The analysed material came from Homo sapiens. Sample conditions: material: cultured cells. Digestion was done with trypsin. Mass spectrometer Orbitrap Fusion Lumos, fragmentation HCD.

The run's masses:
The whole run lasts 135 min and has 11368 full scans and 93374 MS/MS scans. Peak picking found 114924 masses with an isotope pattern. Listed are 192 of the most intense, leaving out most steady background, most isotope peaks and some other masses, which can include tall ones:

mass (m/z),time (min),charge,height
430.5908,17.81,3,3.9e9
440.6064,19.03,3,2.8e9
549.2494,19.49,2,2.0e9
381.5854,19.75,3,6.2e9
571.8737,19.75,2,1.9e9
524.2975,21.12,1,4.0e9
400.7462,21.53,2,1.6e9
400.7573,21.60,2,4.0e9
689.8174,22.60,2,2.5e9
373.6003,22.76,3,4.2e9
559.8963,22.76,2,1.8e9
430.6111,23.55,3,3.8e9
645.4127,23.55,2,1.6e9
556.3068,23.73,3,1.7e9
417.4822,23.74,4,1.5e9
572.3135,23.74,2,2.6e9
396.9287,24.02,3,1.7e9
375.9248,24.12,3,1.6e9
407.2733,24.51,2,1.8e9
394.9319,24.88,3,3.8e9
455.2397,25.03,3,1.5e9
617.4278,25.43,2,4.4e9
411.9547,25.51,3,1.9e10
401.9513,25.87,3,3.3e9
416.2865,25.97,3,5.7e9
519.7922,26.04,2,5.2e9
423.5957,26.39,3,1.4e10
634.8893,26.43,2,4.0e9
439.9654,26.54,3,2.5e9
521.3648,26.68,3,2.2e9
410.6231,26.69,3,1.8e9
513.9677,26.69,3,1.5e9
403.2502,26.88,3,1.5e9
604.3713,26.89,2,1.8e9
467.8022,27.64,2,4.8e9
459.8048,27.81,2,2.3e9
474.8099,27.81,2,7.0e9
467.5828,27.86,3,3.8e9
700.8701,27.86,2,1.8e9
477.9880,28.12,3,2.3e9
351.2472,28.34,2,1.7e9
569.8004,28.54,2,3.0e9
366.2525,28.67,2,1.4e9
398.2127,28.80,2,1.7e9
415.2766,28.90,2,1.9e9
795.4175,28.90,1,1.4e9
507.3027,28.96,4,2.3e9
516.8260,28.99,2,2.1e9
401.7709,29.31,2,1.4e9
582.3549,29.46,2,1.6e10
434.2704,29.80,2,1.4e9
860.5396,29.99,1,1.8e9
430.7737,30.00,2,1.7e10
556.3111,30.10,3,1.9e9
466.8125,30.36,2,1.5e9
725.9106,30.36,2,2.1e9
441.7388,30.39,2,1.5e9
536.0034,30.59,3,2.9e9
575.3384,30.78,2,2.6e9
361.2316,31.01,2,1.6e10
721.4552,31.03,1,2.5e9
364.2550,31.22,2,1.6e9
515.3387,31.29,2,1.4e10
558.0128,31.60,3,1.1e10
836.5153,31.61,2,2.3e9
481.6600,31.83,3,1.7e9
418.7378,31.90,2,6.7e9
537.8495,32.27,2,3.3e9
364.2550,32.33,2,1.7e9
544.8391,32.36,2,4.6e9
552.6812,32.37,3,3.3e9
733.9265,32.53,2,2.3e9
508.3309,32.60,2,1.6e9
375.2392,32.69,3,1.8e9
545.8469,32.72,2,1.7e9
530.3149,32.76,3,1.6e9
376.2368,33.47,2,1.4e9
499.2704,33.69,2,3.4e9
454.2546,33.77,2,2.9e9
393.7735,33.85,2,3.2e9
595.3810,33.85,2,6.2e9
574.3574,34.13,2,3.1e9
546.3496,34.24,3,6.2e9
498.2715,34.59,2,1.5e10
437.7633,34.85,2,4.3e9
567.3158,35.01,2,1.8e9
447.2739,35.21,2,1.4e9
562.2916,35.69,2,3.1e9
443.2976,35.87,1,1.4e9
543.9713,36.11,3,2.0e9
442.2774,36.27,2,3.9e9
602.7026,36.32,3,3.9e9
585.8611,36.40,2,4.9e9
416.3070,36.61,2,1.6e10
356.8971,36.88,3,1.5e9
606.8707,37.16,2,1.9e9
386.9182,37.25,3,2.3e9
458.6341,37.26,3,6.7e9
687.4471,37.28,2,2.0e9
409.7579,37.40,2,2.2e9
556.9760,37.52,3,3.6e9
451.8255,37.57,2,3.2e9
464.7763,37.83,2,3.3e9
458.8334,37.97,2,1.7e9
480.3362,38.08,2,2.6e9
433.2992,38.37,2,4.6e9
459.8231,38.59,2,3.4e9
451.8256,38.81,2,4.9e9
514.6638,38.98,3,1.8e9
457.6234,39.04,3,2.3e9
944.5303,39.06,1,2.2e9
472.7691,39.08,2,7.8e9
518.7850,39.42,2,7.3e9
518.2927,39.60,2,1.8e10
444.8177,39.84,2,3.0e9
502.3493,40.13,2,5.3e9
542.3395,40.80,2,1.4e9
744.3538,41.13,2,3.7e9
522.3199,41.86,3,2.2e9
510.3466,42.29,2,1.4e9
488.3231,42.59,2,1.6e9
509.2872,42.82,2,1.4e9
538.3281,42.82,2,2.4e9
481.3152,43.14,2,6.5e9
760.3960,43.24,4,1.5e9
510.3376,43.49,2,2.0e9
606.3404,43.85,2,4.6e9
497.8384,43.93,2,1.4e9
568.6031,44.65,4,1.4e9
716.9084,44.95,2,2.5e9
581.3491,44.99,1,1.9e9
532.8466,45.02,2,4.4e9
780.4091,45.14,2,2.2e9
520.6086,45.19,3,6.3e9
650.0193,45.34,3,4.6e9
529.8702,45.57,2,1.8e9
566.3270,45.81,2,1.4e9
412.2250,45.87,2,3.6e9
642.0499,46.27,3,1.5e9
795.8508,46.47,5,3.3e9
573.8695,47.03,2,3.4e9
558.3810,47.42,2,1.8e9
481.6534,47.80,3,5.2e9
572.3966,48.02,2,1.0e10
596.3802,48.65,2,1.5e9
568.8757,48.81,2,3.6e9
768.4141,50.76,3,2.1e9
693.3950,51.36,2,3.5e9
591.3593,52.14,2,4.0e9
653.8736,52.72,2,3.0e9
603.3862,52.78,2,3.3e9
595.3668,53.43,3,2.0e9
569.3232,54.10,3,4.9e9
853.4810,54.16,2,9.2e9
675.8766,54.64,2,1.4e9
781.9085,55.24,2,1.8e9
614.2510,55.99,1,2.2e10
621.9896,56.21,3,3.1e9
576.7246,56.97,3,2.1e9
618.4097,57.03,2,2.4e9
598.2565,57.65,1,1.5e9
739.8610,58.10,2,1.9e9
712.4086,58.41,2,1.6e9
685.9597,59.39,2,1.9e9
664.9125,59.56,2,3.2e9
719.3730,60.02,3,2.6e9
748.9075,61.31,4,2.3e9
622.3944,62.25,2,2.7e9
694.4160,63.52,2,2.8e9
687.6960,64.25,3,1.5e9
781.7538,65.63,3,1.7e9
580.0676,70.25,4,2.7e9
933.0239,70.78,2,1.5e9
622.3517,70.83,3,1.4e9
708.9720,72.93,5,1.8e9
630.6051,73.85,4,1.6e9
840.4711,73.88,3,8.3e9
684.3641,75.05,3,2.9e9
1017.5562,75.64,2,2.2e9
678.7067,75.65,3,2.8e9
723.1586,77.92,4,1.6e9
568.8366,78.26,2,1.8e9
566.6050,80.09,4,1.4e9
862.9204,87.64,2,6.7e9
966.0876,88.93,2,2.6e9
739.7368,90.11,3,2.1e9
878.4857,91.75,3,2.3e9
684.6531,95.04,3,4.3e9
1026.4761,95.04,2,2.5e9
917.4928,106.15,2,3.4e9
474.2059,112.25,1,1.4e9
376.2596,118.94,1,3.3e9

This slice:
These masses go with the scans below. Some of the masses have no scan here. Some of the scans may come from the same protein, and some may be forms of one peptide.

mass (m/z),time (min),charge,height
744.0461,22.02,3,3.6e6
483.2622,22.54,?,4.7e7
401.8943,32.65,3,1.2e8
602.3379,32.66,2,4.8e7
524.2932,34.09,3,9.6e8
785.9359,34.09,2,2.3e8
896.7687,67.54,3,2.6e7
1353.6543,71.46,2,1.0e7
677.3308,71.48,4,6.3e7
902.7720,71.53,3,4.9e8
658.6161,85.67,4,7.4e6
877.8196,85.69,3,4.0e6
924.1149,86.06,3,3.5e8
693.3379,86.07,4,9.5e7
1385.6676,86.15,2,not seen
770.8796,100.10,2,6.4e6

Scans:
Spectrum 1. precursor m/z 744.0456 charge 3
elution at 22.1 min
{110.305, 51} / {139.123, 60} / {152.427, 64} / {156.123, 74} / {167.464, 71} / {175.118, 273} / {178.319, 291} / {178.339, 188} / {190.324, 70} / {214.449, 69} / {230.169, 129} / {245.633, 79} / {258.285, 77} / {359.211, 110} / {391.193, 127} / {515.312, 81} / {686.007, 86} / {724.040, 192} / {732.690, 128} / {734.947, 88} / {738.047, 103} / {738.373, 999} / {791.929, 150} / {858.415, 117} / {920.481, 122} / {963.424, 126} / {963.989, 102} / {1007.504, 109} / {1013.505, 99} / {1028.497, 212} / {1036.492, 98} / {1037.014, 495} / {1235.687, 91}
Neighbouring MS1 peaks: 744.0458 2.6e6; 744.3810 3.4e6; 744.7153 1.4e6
Fragment assignments: 175.118 y1, 230.169 tag ion, 359.211 b1, 391.193 y3, 515.312 b2, 738.047 prec-H2O 3+, 738.373 prec-NH3 3+, 791.929 b8 2+, 858.415 y11 2+, 920.481 b10 2+, 963.424 y7, 963.989 b11 2+, 1028.497 b12 2+
Candidate peptides:
1. (tmt)-ERHEK(tmt)EWEQESER: 0.99

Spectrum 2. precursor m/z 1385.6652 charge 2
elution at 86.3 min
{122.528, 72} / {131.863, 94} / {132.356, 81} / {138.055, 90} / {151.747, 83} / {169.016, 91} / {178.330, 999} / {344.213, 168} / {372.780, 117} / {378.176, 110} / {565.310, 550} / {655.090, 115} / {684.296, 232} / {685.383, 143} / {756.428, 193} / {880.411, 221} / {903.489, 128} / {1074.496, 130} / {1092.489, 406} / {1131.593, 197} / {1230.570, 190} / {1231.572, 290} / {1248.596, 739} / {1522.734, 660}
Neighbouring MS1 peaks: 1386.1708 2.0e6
Fragment assignments: 344.213 b2, 378.176 y3-NH3, 565.310 y5, 684.296 int(PRDAED), 685.383 b5, 756.428 b6, 880.411 y8, 903.489 b7, 1131.593 b9, 1230.570 y11-H2O, 1231.572 y11-NH3, 1248.596 y11, 1522.734 b12
Candidate peptides:
1. (tmt)-GGPPFAFVEFEDPRDAEDAVYGR: 0.90

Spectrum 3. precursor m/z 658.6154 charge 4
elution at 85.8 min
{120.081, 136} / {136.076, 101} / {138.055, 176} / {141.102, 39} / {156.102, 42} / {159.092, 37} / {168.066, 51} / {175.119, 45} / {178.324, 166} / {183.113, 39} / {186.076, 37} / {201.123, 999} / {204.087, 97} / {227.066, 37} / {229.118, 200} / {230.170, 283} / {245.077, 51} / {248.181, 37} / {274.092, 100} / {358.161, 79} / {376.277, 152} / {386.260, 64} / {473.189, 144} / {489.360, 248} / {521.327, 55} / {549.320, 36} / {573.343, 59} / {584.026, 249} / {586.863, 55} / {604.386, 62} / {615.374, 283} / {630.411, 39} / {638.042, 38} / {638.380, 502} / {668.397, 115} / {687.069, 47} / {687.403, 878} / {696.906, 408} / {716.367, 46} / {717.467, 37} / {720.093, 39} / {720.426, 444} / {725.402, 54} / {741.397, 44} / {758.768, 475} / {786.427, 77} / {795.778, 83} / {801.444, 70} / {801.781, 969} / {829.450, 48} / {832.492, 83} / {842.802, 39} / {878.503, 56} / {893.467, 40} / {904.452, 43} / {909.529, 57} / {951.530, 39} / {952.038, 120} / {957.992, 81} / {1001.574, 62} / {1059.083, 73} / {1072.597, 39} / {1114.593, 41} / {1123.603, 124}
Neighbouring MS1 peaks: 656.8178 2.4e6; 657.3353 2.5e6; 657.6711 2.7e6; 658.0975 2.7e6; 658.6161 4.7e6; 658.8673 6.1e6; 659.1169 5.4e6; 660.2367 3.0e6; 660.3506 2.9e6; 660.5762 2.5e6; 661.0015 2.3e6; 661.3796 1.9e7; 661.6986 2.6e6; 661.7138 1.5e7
Fragment assignments: 120.081 imm(F), 136.076 imm(Y), 201.123 a2, 227.066 int(ED-H2O), 229.118 b2, 230.170 tag ion, 245.077 int(ED), 358.161 b3, 376.277 y1, 473.189 b4, 489.360 y2, 521.327 int(YK(tmt)), 584.026 y11 3+, 586.863 y8 2+, 604.386 y3, 615.374 y9 2+, 638.380 y12 3+, 668.397 int(FYK(tmt)), 687.403 y13 3+, 696.906 y10 2+, 717.467 y4, 720.426 y14 3+, 758.768 y15 3+, 801.781 y16 3+, 832.492 y5, 957.992 b14 2+
Candidate peptides:
1. DIEDVFYK(tmt)YGAIRDIDLK(tmt): 0.99

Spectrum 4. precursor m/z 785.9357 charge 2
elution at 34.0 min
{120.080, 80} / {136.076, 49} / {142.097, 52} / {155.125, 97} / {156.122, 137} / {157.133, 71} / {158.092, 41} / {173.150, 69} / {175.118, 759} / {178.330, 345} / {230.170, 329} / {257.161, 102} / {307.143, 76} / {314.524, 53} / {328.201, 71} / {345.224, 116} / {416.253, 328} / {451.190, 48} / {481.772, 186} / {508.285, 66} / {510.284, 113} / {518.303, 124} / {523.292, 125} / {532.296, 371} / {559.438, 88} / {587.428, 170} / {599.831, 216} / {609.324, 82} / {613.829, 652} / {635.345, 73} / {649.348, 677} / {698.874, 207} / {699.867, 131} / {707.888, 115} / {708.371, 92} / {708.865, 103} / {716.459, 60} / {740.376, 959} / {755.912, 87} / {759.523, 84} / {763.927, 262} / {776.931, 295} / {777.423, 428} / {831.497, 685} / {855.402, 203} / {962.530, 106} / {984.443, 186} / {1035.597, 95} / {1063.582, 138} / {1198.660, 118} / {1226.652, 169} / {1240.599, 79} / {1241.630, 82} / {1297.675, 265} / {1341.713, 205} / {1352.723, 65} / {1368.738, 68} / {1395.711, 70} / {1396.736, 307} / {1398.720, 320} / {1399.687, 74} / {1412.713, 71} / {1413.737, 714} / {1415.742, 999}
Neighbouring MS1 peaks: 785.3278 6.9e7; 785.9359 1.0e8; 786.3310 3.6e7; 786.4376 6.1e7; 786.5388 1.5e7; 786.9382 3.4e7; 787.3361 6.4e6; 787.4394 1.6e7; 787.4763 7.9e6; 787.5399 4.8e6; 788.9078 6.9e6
Fragment assignments: 136.076 imm(Y), 158.092 y1-NH3, 175.118 y1, 230.170 tag ion, 257.161 y2-NH3, 328.201 y3-NH3, 345.224 y3, 481.772 b4 2+, 508.285 y4, 523.292 b5-H2O 2+, 532.296 b5 2+, 559.438 a1, 587.428 b1, 609.324 y5, 613.829 b6 2+, 649.348 b7 2+, 698.874 b8 2+, 716.459 b2, 740.376 y6, 776.931 prec-H2O 2+, 777.423 prec-NH3 2+, 831.497 b3, 855.402 y7, 962.530 b4, 984.443 y8, 1063.582 b5, 1226.652 b6, 1297.675 b7, 1396.736 b8
Candidate peptides:
1. (tmt)-K(tmt)EDMTYAVR: 0.99

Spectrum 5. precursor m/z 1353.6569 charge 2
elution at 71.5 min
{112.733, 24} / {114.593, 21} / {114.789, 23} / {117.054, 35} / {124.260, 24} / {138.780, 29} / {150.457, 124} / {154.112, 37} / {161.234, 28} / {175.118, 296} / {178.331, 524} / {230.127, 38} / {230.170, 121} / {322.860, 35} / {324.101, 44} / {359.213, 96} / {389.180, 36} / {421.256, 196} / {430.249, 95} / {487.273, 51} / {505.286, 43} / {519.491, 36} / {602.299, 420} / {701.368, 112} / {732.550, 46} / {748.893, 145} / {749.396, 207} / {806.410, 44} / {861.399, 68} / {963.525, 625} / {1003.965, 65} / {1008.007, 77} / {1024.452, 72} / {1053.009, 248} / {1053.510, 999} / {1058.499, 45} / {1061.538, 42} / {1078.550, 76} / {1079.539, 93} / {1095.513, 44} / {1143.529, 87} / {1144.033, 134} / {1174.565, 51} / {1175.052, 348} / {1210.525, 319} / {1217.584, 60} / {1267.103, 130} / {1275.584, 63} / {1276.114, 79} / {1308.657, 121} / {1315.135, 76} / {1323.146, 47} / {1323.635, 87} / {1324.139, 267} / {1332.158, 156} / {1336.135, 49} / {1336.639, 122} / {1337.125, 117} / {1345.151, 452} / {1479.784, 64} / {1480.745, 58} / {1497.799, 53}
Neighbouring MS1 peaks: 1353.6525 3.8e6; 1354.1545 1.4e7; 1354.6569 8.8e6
Fragment assignments: 175.118 y1, 230.170 tag ion, 324.101 int(C(cam)Y), 359.213 b1, 421.256 y3, 430.249 b2, 487.273 b3, 602.299 b4, 701.368 b5, 748.893 y13 2+, 749.396 y13 2+ isotope, 806.410 y14 2+, 861.399 b6, 963.525 y9, 1024.452 b7, 1053.009 y18 2+, 1078.550 y10, 1143.529 b19 2+, 1144.033 b19 2+ isotope, 1174.565 y21 2+, 1210.525 b9, 1345.151 prec-NH3 2+
Candidate peptides:
1. (tmt)-EAGDVC(cam)YADVYRDGTGVVEFVR: 0.99

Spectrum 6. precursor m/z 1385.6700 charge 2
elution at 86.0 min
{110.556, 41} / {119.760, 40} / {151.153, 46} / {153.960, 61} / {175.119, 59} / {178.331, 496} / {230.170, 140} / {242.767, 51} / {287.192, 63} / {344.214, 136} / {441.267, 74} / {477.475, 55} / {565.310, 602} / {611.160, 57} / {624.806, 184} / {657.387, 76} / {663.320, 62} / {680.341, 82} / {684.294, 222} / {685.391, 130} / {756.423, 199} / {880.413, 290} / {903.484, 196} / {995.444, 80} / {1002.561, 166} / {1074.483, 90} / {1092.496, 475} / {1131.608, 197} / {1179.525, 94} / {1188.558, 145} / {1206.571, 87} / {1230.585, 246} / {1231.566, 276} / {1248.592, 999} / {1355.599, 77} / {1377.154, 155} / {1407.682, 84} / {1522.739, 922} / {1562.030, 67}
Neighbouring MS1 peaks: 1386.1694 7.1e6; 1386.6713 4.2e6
Same precursor as scan 2 and at about the same time. Recurring here: scan 2's b5, b6, b7, b9, b12, y5, y8 and y11.
Fragment assignments: 175.119 y1, 230.170 tag ion, 287.192 b1, 344.214 b2, 441.267 b3, 565.310 y5, 624.806 y11 2+, 663.320 y6-NH3, 680.341 y6, 684.294 int(PRDAED), 685.391 b5, 756.423 b6, 880.413 y8, 903.484 b7, 995.444 y9, 1002.561 b8, 1131.608 b9, 1188.558 b20 2+, 1230.585 y11-H2O, 1231.566 y11-NH3, 1248.592 y11, 1377.154 prec-NH3 2+, 1522.739 b12
Candidate peptides:
1. (tmt)-GGPPFAFVEFEDPRDAEDAVYGR: 0.99

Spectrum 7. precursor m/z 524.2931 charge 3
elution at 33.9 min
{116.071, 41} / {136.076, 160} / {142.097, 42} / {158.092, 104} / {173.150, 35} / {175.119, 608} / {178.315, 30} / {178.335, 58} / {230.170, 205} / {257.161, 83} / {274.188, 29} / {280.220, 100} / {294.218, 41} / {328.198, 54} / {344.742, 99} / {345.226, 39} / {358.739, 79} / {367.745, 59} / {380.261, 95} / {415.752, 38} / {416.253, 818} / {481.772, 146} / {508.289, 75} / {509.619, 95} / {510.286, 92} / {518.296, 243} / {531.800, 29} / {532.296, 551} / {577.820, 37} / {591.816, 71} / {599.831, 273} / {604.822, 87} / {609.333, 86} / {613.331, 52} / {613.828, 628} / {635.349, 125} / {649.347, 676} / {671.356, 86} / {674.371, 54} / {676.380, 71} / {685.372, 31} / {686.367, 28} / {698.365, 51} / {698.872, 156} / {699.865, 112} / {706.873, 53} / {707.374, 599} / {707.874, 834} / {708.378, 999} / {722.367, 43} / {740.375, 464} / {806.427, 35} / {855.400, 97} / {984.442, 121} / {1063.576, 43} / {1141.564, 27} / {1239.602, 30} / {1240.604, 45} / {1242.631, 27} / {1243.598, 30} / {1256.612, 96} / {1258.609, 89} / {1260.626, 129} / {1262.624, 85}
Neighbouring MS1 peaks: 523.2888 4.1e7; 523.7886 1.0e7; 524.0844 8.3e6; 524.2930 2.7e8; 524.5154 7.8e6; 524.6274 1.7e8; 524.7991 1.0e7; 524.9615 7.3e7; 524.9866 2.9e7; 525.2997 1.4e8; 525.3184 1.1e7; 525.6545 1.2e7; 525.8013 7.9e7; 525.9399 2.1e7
Same neutral mass as scan 4, in a different charge state and at about the same time. Recurring here: scan 4's b8 2+, y1, y3, y4, y5, y6, y7 and y8.
Fragment assignments: 136.076 imm(Y), 158.092 y1-NH3, 175.119 y1, 230.170 tag ion, 257.161 y2-NH3, 274.188 y2, 294.218 b1 2+, 328.198 y3-NH3, 345.226 y3, 358.739 b2 2+, 416.253 b3 2+, 481.772 b4 2+, 508.289 y4, 518.296 prec-H2O 3+, 532.296 b5 2+, 604.822 b6-H2O 2+, 609.333 y5, 613.828 b6 2+, 649.347 b7 2+, 698.872 b8 2+, 722.367 y6-H2O, 740.375 y6, 855.400 y7, 984.442 y8, 1063.576 b5
Candidate peptides:
1. (tmt)-K(tmt)EDMTYAVR: 0.99

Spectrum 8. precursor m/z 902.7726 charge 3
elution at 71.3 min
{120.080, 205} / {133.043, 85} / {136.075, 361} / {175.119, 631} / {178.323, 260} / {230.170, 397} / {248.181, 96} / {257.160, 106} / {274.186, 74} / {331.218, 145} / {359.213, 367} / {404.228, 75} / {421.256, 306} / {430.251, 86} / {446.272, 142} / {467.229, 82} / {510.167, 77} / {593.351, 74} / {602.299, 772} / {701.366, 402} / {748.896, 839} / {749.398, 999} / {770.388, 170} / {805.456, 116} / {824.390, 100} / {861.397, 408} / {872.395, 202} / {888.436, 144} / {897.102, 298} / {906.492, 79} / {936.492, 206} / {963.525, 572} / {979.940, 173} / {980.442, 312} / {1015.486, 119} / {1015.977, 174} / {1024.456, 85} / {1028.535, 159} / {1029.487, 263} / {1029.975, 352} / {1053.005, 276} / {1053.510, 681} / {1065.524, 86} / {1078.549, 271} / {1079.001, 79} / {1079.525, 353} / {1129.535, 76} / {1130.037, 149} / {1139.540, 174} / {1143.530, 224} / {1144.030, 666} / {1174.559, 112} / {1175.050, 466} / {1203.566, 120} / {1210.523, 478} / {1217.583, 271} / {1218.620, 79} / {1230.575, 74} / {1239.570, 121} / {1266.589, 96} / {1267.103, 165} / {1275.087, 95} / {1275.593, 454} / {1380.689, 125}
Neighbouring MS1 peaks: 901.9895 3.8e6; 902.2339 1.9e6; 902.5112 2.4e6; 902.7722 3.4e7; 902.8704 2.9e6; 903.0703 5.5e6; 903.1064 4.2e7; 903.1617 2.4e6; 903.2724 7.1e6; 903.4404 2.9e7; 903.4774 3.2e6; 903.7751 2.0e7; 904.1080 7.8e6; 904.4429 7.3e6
The same neutral mass as scan 5, in a different charge state and at about the same time. The peaks in common include that scan's b19 2+, y1, y3, y9, y10, y13 2+, y18 2+ and y21 2+.
Fragment assignments: 120.080 imm(F), 133.043 imm(C(cam)), 136.075 imm(Y), 175.119 y1, 230.170 tag ion, 257.160 y2-NH3, 274.186 y2, 331.218 a1, 359.213 b1, 404.228 y3-NH3, 421.256 y3, 430.251 b2, 510.167 int(C(cam)YAD), 602.299 b4, 701.366 b5, 748.896 y13 2+, 749.398 y13 2+ isotope, 805.456 y7, 861.397 b6, 872.395 b13 2+, 897.102 prec-NH3 3+, 906.492 y8, 963.525 y9, 979.940 b16 2+, 980.442 b16 2+ isotope, 1024.456 b7, 1029.487 b17 2+, 1053.005 y18 2+, 1053.510 y18 2+ isotope, 1078.549 y10, 1079.001 b18 2+, 1130.037 y20-H2O 2+, 1143.530 b19 2+, 1174.559 y21 2+, 1210.523 b9, 1266.589 b21 2+, 1380.689 y12-NH3
Candidate peptides:
1. (tmt)-EAGDVC(cam)YADVYRDGTGVVEFVR: 0.99

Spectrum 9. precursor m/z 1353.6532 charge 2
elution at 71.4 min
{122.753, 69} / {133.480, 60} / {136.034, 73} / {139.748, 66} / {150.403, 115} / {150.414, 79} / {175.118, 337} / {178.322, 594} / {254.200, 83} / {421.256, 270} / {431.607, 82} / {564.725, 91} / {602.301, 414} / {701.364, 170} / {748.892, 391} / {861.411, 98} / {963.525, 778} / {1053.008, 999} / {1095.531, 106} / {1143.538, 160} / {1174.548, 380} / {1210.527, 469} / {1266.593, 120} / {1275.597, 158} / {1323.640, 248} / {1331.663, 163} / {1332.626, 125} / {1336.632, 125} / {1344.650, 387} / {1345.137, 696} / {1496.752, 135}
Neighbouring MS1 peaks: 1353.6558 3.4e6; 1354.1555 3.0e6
The same neutral mass as scan 8, at another charge and at about the same time. The peaks in common include scan 8's b19 2+, b21 2+, y1, y3, y9, y13 2+, y18 2+ and y21 2+.
Fragment assignments: 175.118 y1, 421.256 y3, 602.301 b4, 701.364 b5, 748.892 y13 2+, 861.411 b6, 963.525 y9, 1053.008 y18 2+, 1143.538 b19 2+, 1174.548 y21 2+, 1210.527 b9, 1266.593 b21 2+, 1344.650 prec-H2O 2+, 1345.137 prec-NH3 2+
Candidate peptides:
1. (tmt)-EAGDVC(cam)YADVYRDGTGVVEFVR: 0.90

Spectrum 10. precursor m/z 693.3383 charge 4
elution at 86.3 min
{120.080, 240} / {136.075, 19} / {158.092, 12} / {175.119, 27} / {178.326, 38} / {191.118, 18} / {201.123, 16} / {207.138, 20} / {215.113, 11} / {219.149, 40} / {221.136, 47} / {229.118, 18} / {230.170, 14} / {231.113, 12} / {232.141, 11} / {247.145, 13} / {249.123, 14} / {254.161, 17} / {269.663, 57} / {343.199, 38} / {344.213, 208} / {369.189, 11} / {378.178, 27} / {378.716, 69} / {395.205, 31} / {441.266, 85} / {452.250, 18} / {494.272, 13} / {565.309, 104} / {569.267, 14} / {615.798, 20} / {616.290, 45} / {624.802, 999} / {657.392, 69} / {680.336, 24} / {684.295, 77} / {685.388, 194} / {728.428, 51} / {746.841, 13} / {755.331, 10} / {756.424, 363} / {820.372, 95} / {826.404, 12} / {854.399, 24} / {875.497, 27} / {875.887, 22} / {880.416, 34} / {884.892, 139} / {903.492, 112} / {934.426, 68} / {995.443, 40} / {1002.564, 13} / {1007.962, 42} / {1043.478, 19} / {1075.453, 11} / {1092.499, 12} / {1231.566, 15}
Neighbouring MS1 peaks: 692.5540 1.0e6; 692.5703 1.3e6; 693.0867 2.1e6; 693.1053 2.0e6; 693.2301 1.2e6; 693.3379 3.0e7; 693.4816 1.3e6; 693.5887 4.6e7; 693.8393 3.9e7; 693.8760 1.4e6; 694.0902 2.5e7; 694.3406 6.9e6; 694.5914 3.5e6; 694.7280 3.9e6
The same neutral mass as scan 6, at another charge and at about the same time. Recurring here: that scan's b7, b8, y1, y5, y6, y8, y9 and y11 2+.
Fragment assignments: 120.080 imm(F), 136.075 imm(Y), 158.092 y1-NH3, 175.119 y1, 201.123 int(VE-CO), 215.113 y2-NH3, 219.149 int(FV-CO), 229.118 int(VE), 230.170 tag ion, 232.141 y2, 247.145 int(FV), 254.161 int(PR), 344.213 b2, 369.189 int(DPR), 378.178 y3-NH3, 395.205 y3, 441.266 b3, 494.272 y4, 565.309 y5, 569.267 int(PRDAE), 615.798 y11-H2O 2+, 616.290 y11-NH3 2+, 624.802 y11 2+, 657.392 a5, 680.336 y6, 684.295 int(PRDAED), 685.388 b5, 728.428 a6, 746.841 y13 2+, 756.424 b6, 820.372 y14 2+, 875.497 a7, 875.887 y15-H2O 2+, 880.416 y8, 884.892 y15 2+, 903.492 b7, 934.426 y16 2+, 995.443 y9, 1002.564 b8, 1007.962 y17 2+, 1043.478 y18 2+, 1231.566 y11-NH3
Candidate peptides:
1. (tmt)-GGPPFAFVEFEDPRDAEDAVYGR: 0.99

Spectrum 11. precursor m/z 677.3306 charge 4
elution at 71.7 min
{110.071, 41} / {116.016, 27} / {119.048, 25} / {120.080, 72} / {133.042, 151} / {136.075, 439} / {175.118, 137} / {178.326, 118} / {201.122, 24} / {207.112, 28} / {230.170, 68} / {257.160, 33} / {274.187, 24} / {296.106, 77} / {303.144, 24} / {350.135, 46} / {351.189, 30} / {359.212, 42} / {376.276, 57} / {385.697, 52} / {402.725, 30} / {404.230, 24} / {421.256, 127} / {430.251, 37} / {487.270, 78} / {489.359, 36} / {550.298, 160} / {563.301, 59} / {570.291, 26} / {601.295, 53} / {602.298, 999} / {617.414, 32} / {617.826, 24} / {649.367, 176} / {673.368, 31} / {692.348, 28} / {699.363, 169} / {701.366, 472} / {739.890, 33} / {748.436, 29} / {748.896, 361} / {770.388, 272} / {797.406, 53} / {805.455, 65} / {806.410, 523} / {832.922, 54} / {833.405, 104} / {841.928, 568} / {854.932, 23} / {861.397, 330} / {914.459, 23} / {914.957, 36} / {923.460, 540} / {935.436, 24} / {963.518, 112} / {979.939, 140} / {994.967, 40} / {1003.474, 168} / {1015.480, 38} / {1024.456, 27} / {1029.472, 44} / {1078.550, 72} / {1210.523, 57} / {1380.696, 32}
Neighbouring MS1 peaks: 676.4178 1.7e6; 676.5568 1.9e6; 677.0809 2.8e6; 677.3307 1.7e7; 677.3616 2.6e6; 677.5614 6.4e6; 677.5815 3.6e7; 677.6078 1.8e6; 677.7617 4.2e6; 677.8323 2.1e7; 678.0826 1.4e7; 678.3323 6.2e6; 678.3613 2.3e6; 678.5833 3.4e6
Same neutral mass as scan 9, in a different charge state and at about the same time. Shared peaks include scan 9's b4, b5, b6, b9, y1, y3, y9 and y13 2+.
Fragment assignments: 120.080 imm(F), 133.042 imm(C(cam)), 136.075 imm(Y), 175.118 y1, 230.170 tag ion, 257.160 y2-NH3, 274.187 y2, 350.135 int(YAD), 359.212 b1, 404.230 y3-NH3, 421.256 y3, 430.251 b2, 487.270 b3, 550.298 y4, 602.298 b4, 617.826 y11 2+, 649.367 y5, 673.368 a5, 699.363 y12 2+, 701.366 b5, 739.890 y13-H2O 2+, 748.436 y6, 748.896 y13 2+, 797.406 y14-H2O 2+, 805.455 y7, 806.410 y14 2+, 832.922 y15-H2O 2+, 833.405 a6, 841.928 y15 2+, 861.397 b6, 914.459 y16-H2O 2+, 914.957 y16-H2O 2+ isotope, 923.460 y16 2+, 963.518 y9, 979.939 b16 2+, 994.967 y17-NH3 2+, 1003.474 y17 2+, 1024.456 b7, 1029.472 b17 2+, 1078.550 y10, 1210.523 b9, 1380.696 y12-NH3
Candidate peptides:
1. (tmt)-EAGDVC(cam)YADVYRDGTGVVEFVR: 0.99

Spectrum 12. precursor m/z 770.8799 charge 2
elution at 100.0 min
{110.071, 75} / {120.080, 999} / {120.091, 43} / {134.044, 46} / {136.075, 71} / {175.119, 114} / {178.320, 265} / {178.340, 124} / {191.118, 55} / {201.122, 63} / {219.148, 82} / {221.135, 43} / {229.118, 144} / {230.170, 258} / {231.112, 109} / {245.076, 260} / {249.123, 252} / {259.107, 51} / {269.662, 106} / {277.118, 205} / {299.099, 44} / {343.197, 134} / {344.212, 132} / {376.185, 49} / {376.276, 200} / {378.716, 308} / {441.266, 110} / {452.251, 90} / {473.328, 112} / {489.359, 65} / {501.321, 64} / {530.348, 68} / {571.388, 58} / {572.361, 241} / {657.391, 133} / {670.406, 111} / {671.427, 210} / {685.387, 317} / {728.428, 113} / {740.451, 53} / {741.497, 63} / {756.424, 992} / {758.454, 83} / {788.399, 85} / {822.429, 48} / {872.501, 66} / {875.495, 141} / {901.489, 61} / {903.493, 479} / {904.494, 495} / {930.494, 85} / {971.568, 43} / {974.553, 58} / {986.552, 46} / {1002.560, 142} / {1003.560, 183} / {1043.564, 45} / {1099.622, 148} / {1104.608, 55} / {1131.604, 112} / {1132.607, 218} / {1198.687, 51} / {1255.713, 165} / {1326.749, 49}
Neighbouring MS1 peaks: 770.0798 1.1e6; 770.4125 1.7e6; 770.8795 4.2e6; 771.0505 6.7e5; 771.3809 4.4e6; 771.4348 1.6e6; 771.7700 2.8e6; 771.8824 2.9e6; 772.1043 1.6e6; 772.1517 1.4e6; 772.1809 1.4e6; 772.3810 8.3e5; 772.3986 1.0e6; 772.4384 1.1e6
Compared with scan 2, the neutral mass is about 1229.57 Da lighter. The peaks in common include that scan's b2, b5, b6, b7 and b9.
Fragment assignments: 120.080 imm(F), 134.044 y1, 230.170 tag ion, 245.076 y2-H2O, 344.212 b2, 376.185 int(FVE), 441.266 b3, 657.391 a5, 685.387 b5, 728.428 a6, 756.424 b6, 875.495 a7, 903.493 b7, 904.494 b7 isotope, 1002.560 b8, 1131.604 b9
Candidate peptides:
1. (tmt)-GGPPFAFVEFED: 0.99

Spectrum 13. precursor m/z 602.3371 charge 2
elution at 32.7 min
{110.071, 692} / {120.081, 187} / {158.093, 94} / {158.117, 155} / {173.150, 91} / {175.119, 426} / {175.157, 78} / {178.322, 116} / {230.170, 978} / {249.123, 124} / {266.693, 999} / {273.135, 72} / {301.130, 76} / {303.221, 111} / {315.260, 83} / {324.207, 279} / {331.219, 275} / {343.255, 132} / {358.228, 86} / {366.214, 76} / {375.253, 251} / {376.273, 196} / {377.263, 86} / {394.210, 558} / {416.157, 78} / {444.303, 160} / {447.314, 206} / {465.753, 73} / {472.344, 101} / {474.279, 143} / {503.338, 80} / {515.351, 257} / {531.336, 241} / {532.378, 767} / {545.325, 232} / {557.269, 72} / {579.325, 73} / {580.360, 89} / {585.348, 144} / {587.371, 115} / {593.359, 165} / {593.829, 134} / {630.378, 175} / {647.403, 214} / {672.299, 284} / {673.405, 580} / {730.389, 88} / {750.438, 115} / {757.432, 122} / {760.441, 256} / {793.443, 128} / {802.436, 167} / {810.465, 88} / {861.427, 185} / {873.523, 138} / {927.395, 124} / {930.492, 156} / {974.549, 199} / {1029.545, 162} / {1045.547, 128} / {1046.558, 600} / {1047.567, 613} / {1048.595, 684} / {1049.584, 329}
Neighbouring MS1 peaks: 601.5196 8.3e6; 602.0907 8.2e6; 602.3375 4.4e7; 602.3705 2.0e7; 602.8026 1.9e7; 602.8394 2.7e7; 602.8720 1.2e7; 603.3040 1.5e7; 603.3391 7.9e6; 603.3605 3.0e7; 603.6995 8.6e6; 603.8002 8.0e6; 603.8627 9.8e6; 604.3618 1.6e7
Fragment assignments: 158.093 y1-NH3, 175.119 y1, 230.170 tag ion, 315.260 a1, 343.255 b1, 545.325 b3, 593.829 prec-NH3 2+, 730.389 y6, 802.436 b5, 861.427 y7, 930.492 b6
Candidate peptides:
1. (tmt)-LMAQEQVR: 0.90

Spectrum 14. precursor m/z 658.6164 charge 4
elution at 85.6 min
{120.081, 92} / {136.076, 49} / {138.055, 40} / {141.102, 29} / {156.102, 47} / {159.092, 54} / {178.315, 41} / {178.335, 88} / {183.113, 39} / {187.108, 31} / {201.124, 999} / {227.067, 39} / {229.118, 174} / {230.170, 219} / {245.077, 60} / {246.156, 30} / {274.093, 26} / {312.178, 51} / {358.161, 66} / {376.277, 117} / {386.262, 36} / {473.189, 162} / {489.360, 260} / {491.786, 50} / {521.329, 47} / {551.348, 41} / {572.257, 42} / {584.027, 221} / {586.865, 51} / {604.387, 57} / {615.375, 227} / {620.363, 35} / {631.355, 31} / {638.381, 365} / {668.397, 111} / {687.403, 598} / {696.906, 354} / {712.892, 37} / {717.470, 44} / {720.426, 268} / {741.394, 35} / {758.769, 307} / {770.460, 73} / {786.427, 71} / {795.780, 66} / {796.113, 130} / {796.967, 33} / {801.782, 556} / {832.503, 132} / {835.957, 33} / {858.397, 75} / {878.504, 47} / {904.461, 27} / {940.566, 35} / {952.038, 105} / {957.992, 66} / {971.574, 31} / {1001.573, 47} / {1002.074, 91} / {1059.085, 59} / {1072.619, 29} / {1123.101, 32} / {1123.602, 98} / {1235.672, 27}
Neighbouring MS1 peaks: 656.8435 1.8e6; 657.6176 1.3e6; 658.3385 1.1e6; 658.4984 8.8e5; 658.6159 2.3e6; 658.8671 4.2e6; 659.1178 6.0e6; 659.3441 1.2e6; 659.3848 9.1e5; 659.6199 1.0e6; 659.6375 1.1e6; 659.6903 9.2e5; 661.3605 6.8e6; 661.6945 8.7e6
Same precursor as scan 3 and at about the same time. Shared peaks include scan 3's y9 2+, y10 2+, y11 3+, y12 3+, y13 3+, y14 3+, y15 3+ and y16 3+.
Fragment assignments: 120.081 imm(F), 136.076 imm(Y), 201.124 a2, 227.067 int(ED-H2O), 229.118 b2, 230.170 tag ion, 245.077 int(ED), 358.161 b3, 376.277 y1, 473.189 b4, 489.360 y2, 521.329 int(YK(tmt)), 551.348 y7 2+, 572.257 b5, 584.027 y11 3+, 586.865 y8 2+, 604.387 y3, 615.375 y9 2+, 638.381 y12 3+, 668.397 int(FYK(tmt)), 687.403 y13 3+, 696.906 y10 2+, 717.470 y4, 720.426 y14 3+, 758.769 y15 3+, 801.782 y16 3+, 832.503 y5, 957.992 b14 2+, 971.574 y6-NH3
Candidate peptides:
1. DIEDVFYK(tmt)YGAIRDIDLK(tmt): 0.99

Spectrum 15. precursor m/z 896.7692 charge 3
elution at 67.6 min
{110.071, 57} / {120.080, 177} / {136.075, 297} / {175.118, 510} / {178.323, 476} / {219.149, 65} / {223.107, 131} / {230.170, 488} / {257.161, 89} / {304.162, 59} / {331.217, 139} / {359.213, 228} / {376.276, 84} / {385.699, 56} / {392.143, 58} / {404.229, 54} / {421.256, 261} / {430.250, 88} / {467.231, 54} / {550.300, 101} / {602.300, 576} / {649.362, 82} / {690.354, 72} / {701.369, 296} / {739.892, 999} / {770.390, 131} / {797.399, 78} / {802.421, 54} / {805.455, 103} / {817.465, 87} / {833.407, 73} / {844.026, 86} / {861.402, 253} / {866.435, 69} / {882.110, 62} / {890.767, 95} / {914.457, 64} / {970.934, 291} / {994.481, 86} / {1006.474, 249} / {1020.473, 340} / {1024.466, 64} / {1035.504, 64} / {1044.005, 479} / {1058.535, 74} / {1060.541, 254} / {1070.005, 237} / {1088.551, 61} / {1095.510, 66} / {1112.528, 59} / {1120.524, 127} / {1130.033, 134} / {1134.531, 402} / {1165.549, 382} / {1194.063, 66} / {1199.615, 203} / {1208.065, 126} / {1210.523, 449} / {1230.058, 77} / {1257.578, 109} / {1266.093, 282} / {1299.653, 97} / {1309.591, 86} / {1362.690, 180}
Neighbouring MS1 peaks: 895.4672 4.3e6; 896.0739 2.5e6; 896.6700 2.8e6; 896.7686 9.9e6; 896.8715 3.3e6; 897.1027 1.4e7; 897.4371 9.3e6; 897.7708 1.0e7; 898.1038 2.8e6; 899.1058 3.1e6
Relative to scan 9, the neutral mass is about 18.01 Da lighter. Shared peaks include that scan's b4, b5, b6, b9, y1 and y3. Moved by the same mass, divided by the ion's charge: that scan's b19 2+ to 1134.531, b21 2+ to 1257.578, y13 2+ to 739.892, y18 2+ to 1044.005, y21 2+ to 1165.549.
Fragment assignments: 120.080 imm(F), 136.075 imm(Y), 175.118 y1, 230.170 tag ion, 257.161 y2-NH3, 331.217 a1, 359.213 b1, 404.229 y3-NH3, 421.256 y3, 430.250 b2, 550.300 y4, 602.300 b4, 649.362 y5, 690.354 y12 2+, 701.369 b5, 739.892 y13 2+, 797.399 y14 2+, 805.455 y7, 833.407 a6, 861.402 b6, 890.767 prec-H2O 3+, 914.457 y16 2+, 970.934 b16 2+, 994.481 y17 2+, 1020.473 b17 2+, 1024.466 b7, 1035.504 y18-NH3 2+, 1044.005 y18 2+, 1060.541 y10, 1070.005 b18 2+, 1095.510 b8, 1130.033 y20 2+, 1134.531 b19 2+, 1165.549 y21 2+, 1199.615 y11-NH3, 1208.065 b20 2+, 1210.523 b9, 1257.578 b21 2+, 1309.591 b10, 1362.690 y12-NH3
Candidate peptides:
1. (tmt)-EAGDVC(cam)YADVYRD(-h2o)GTGVVEFVR: 0.55
2. (tmt)-EAGDVC(cam)YADVYRDGT(-h2o)GVVEFVR: 0.30
The site of the modification is ambiguous.

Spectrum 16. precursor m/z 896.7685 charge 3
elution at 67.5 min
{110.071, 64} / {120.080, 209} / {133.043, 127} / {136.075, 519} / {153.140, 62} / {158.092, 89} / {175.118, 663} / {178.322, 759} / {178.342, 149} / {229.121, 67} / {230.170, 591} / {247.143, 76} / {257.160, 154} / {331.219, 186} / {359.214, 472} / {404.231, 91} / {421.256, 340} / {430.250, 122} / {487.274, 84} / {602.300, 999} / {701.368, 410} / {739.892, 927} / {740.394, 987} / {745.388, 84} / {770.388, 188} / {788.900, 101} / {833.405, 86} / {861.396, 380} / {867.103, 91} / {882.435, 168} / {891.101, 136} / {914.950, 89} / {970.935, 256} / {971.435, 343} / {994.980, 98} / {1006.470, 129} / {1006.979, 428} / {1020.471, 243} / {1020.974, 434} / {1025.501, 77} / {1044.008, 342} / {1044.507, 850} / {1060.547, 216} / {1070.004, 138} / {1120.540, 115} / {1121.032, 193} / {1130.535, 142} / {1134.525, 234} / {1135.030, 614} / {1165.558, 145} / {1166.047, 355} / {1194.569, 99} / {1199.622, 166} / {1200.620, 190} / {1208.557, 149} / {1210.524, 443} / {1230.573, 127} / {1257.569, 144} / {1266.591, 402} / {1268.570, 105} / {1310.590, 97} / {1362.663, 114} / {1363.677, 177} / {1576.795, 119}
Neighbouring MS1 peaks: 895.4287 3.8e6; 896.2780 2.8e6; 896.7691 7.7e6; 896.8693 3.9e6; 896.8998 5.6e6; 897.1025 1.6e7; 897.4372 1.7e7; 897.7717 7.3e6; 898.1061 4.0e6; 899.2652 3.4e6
Compared with scan 9, this peptide measures about 18.01 Da lighter. The peaks in common include that scan's b4, b5, b6, b9, y1 and y3. Shifted by that mass, divided by the ion's charge: scan 9's b19 2+ to 1134.525, y13 2+ to 739.892, y18 2+ to 1044.008, y21 2+ to 1165.558.
Fragment assignments: 120.080 imm(F), 133.043 imm(C(cam)), 136.075 imm(Y), 158.092 y1-NH3, 175.118 y1, 229.121 int(VE), 230.170 tag ion, 247.143 int(FV), 257.160 y2-NH3, 331.219 a1, 359.214 b1, 404.231 y3-NH3, 421.256 y3, 430.250 b2, 487.274 b3, 602.300 b4, 701.368 b5, 739.892 y13 2+, 740.394 y13 2+ isotope, 788.900 y14-NH3 2+, 833.405 a6, 861.396 b6, 891.101 prec-NH3 3+, 970.935 b16 2+, 971.435 b16 2+ isotope, 1020.471 b17 2+, 1020.974 b17 2+ isotope, 1044.008 y18 2+, 1060.547 y10, 1070.004 b18 2+, 1121.032 y20-H2O 2+, 1134.525 b19 2+, 1135.030 b19 2+ isotope, 1165.558 y21 2+, 1199.622 y11-NH3, 1200.620 y11-NH3 isotope, 1210.524 b9, 1576.795 y14-NH3
Candidate peptides:
1. (tmt)-EAGDVC(cam)YADVYRD(-h2o)GTGVVEFVR: 0.55
2. (tmt)-EAGDVC(cam)YADVYRDGT(-h2o)GVVEFVR: 0.30
The site of the modification is ambiguous.

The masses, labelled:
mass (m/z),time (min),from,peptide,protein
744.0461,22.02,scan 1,(tmt)-ERHEK(tmt)EWEQESER,PHF3
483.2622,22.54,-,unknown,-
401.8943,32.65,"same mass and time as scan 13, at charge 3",(tmt)-LMAQEQVR,PHF3
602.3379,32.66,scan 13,(tmt)-LMAQEQVR,PHF3
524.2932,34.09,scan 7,(tmt)-K(tmt)EDMTYAVR,SRSF1
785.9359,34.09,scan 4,(tmt)-K(tmt)EDMTYAVR,SRSF1
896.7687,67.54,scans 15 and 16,(tmt)-EAGDVC(cam)YADVYRD(-h2o)GTGVVEFVR (site uncertain),SRSF1
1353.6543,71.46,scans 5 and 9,(tmt)-EAGDVC(cam)YADVYRDGTGVVEFVR,SRSF1
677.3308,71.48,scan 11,(tmt)-EAGDVC(cam)YADVYRDGTGVVEFVR,SRSF1
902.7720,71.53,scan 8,(tmt)-EAGDVC(cam)YADVYRDGTGVVEFVR,SRSF1
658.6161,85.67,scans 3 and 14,DIEDVFYK(tmt)YGAIRDIDLK(tmt),SRSF1
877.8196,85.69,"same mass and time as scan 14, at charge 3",DIEDVFYK(tmt)YGAIRDIDLK(tmt),SRSF1
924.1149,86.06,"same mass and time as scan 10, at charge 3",(tmt)-GGPPFAFVEFEDPRDAEDAVYGR,SRSF1
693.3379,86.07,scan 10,(tmt)-GGPPFAFVEFEDPRDAEDAVYGR,SRSF1
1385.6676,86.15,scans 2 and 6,(tmt)-GGPPFAFVEFEDPRDAEDAVYGR,SRSF1
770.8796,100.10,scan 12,(tmt)-GGPPFAFVEFED,SRSF1

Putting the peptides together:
- Scans 1 and 13: 2 peptides of PHD finger protein 3 (PHF3, Q92576). These scans cover residues 132-139 and 1933-1945 of its 2039 residues.
- Scans 2, 3, 4, 5, 6, 7, 8, 9, 10, 11, 12, 14, 15 and 16: 5 peptides of Serine/arginine-rich splicing factor 1 (SRSF1, Q07955). These scans cover residues 31-48, 52-74 and 143-173 of its 248 residues.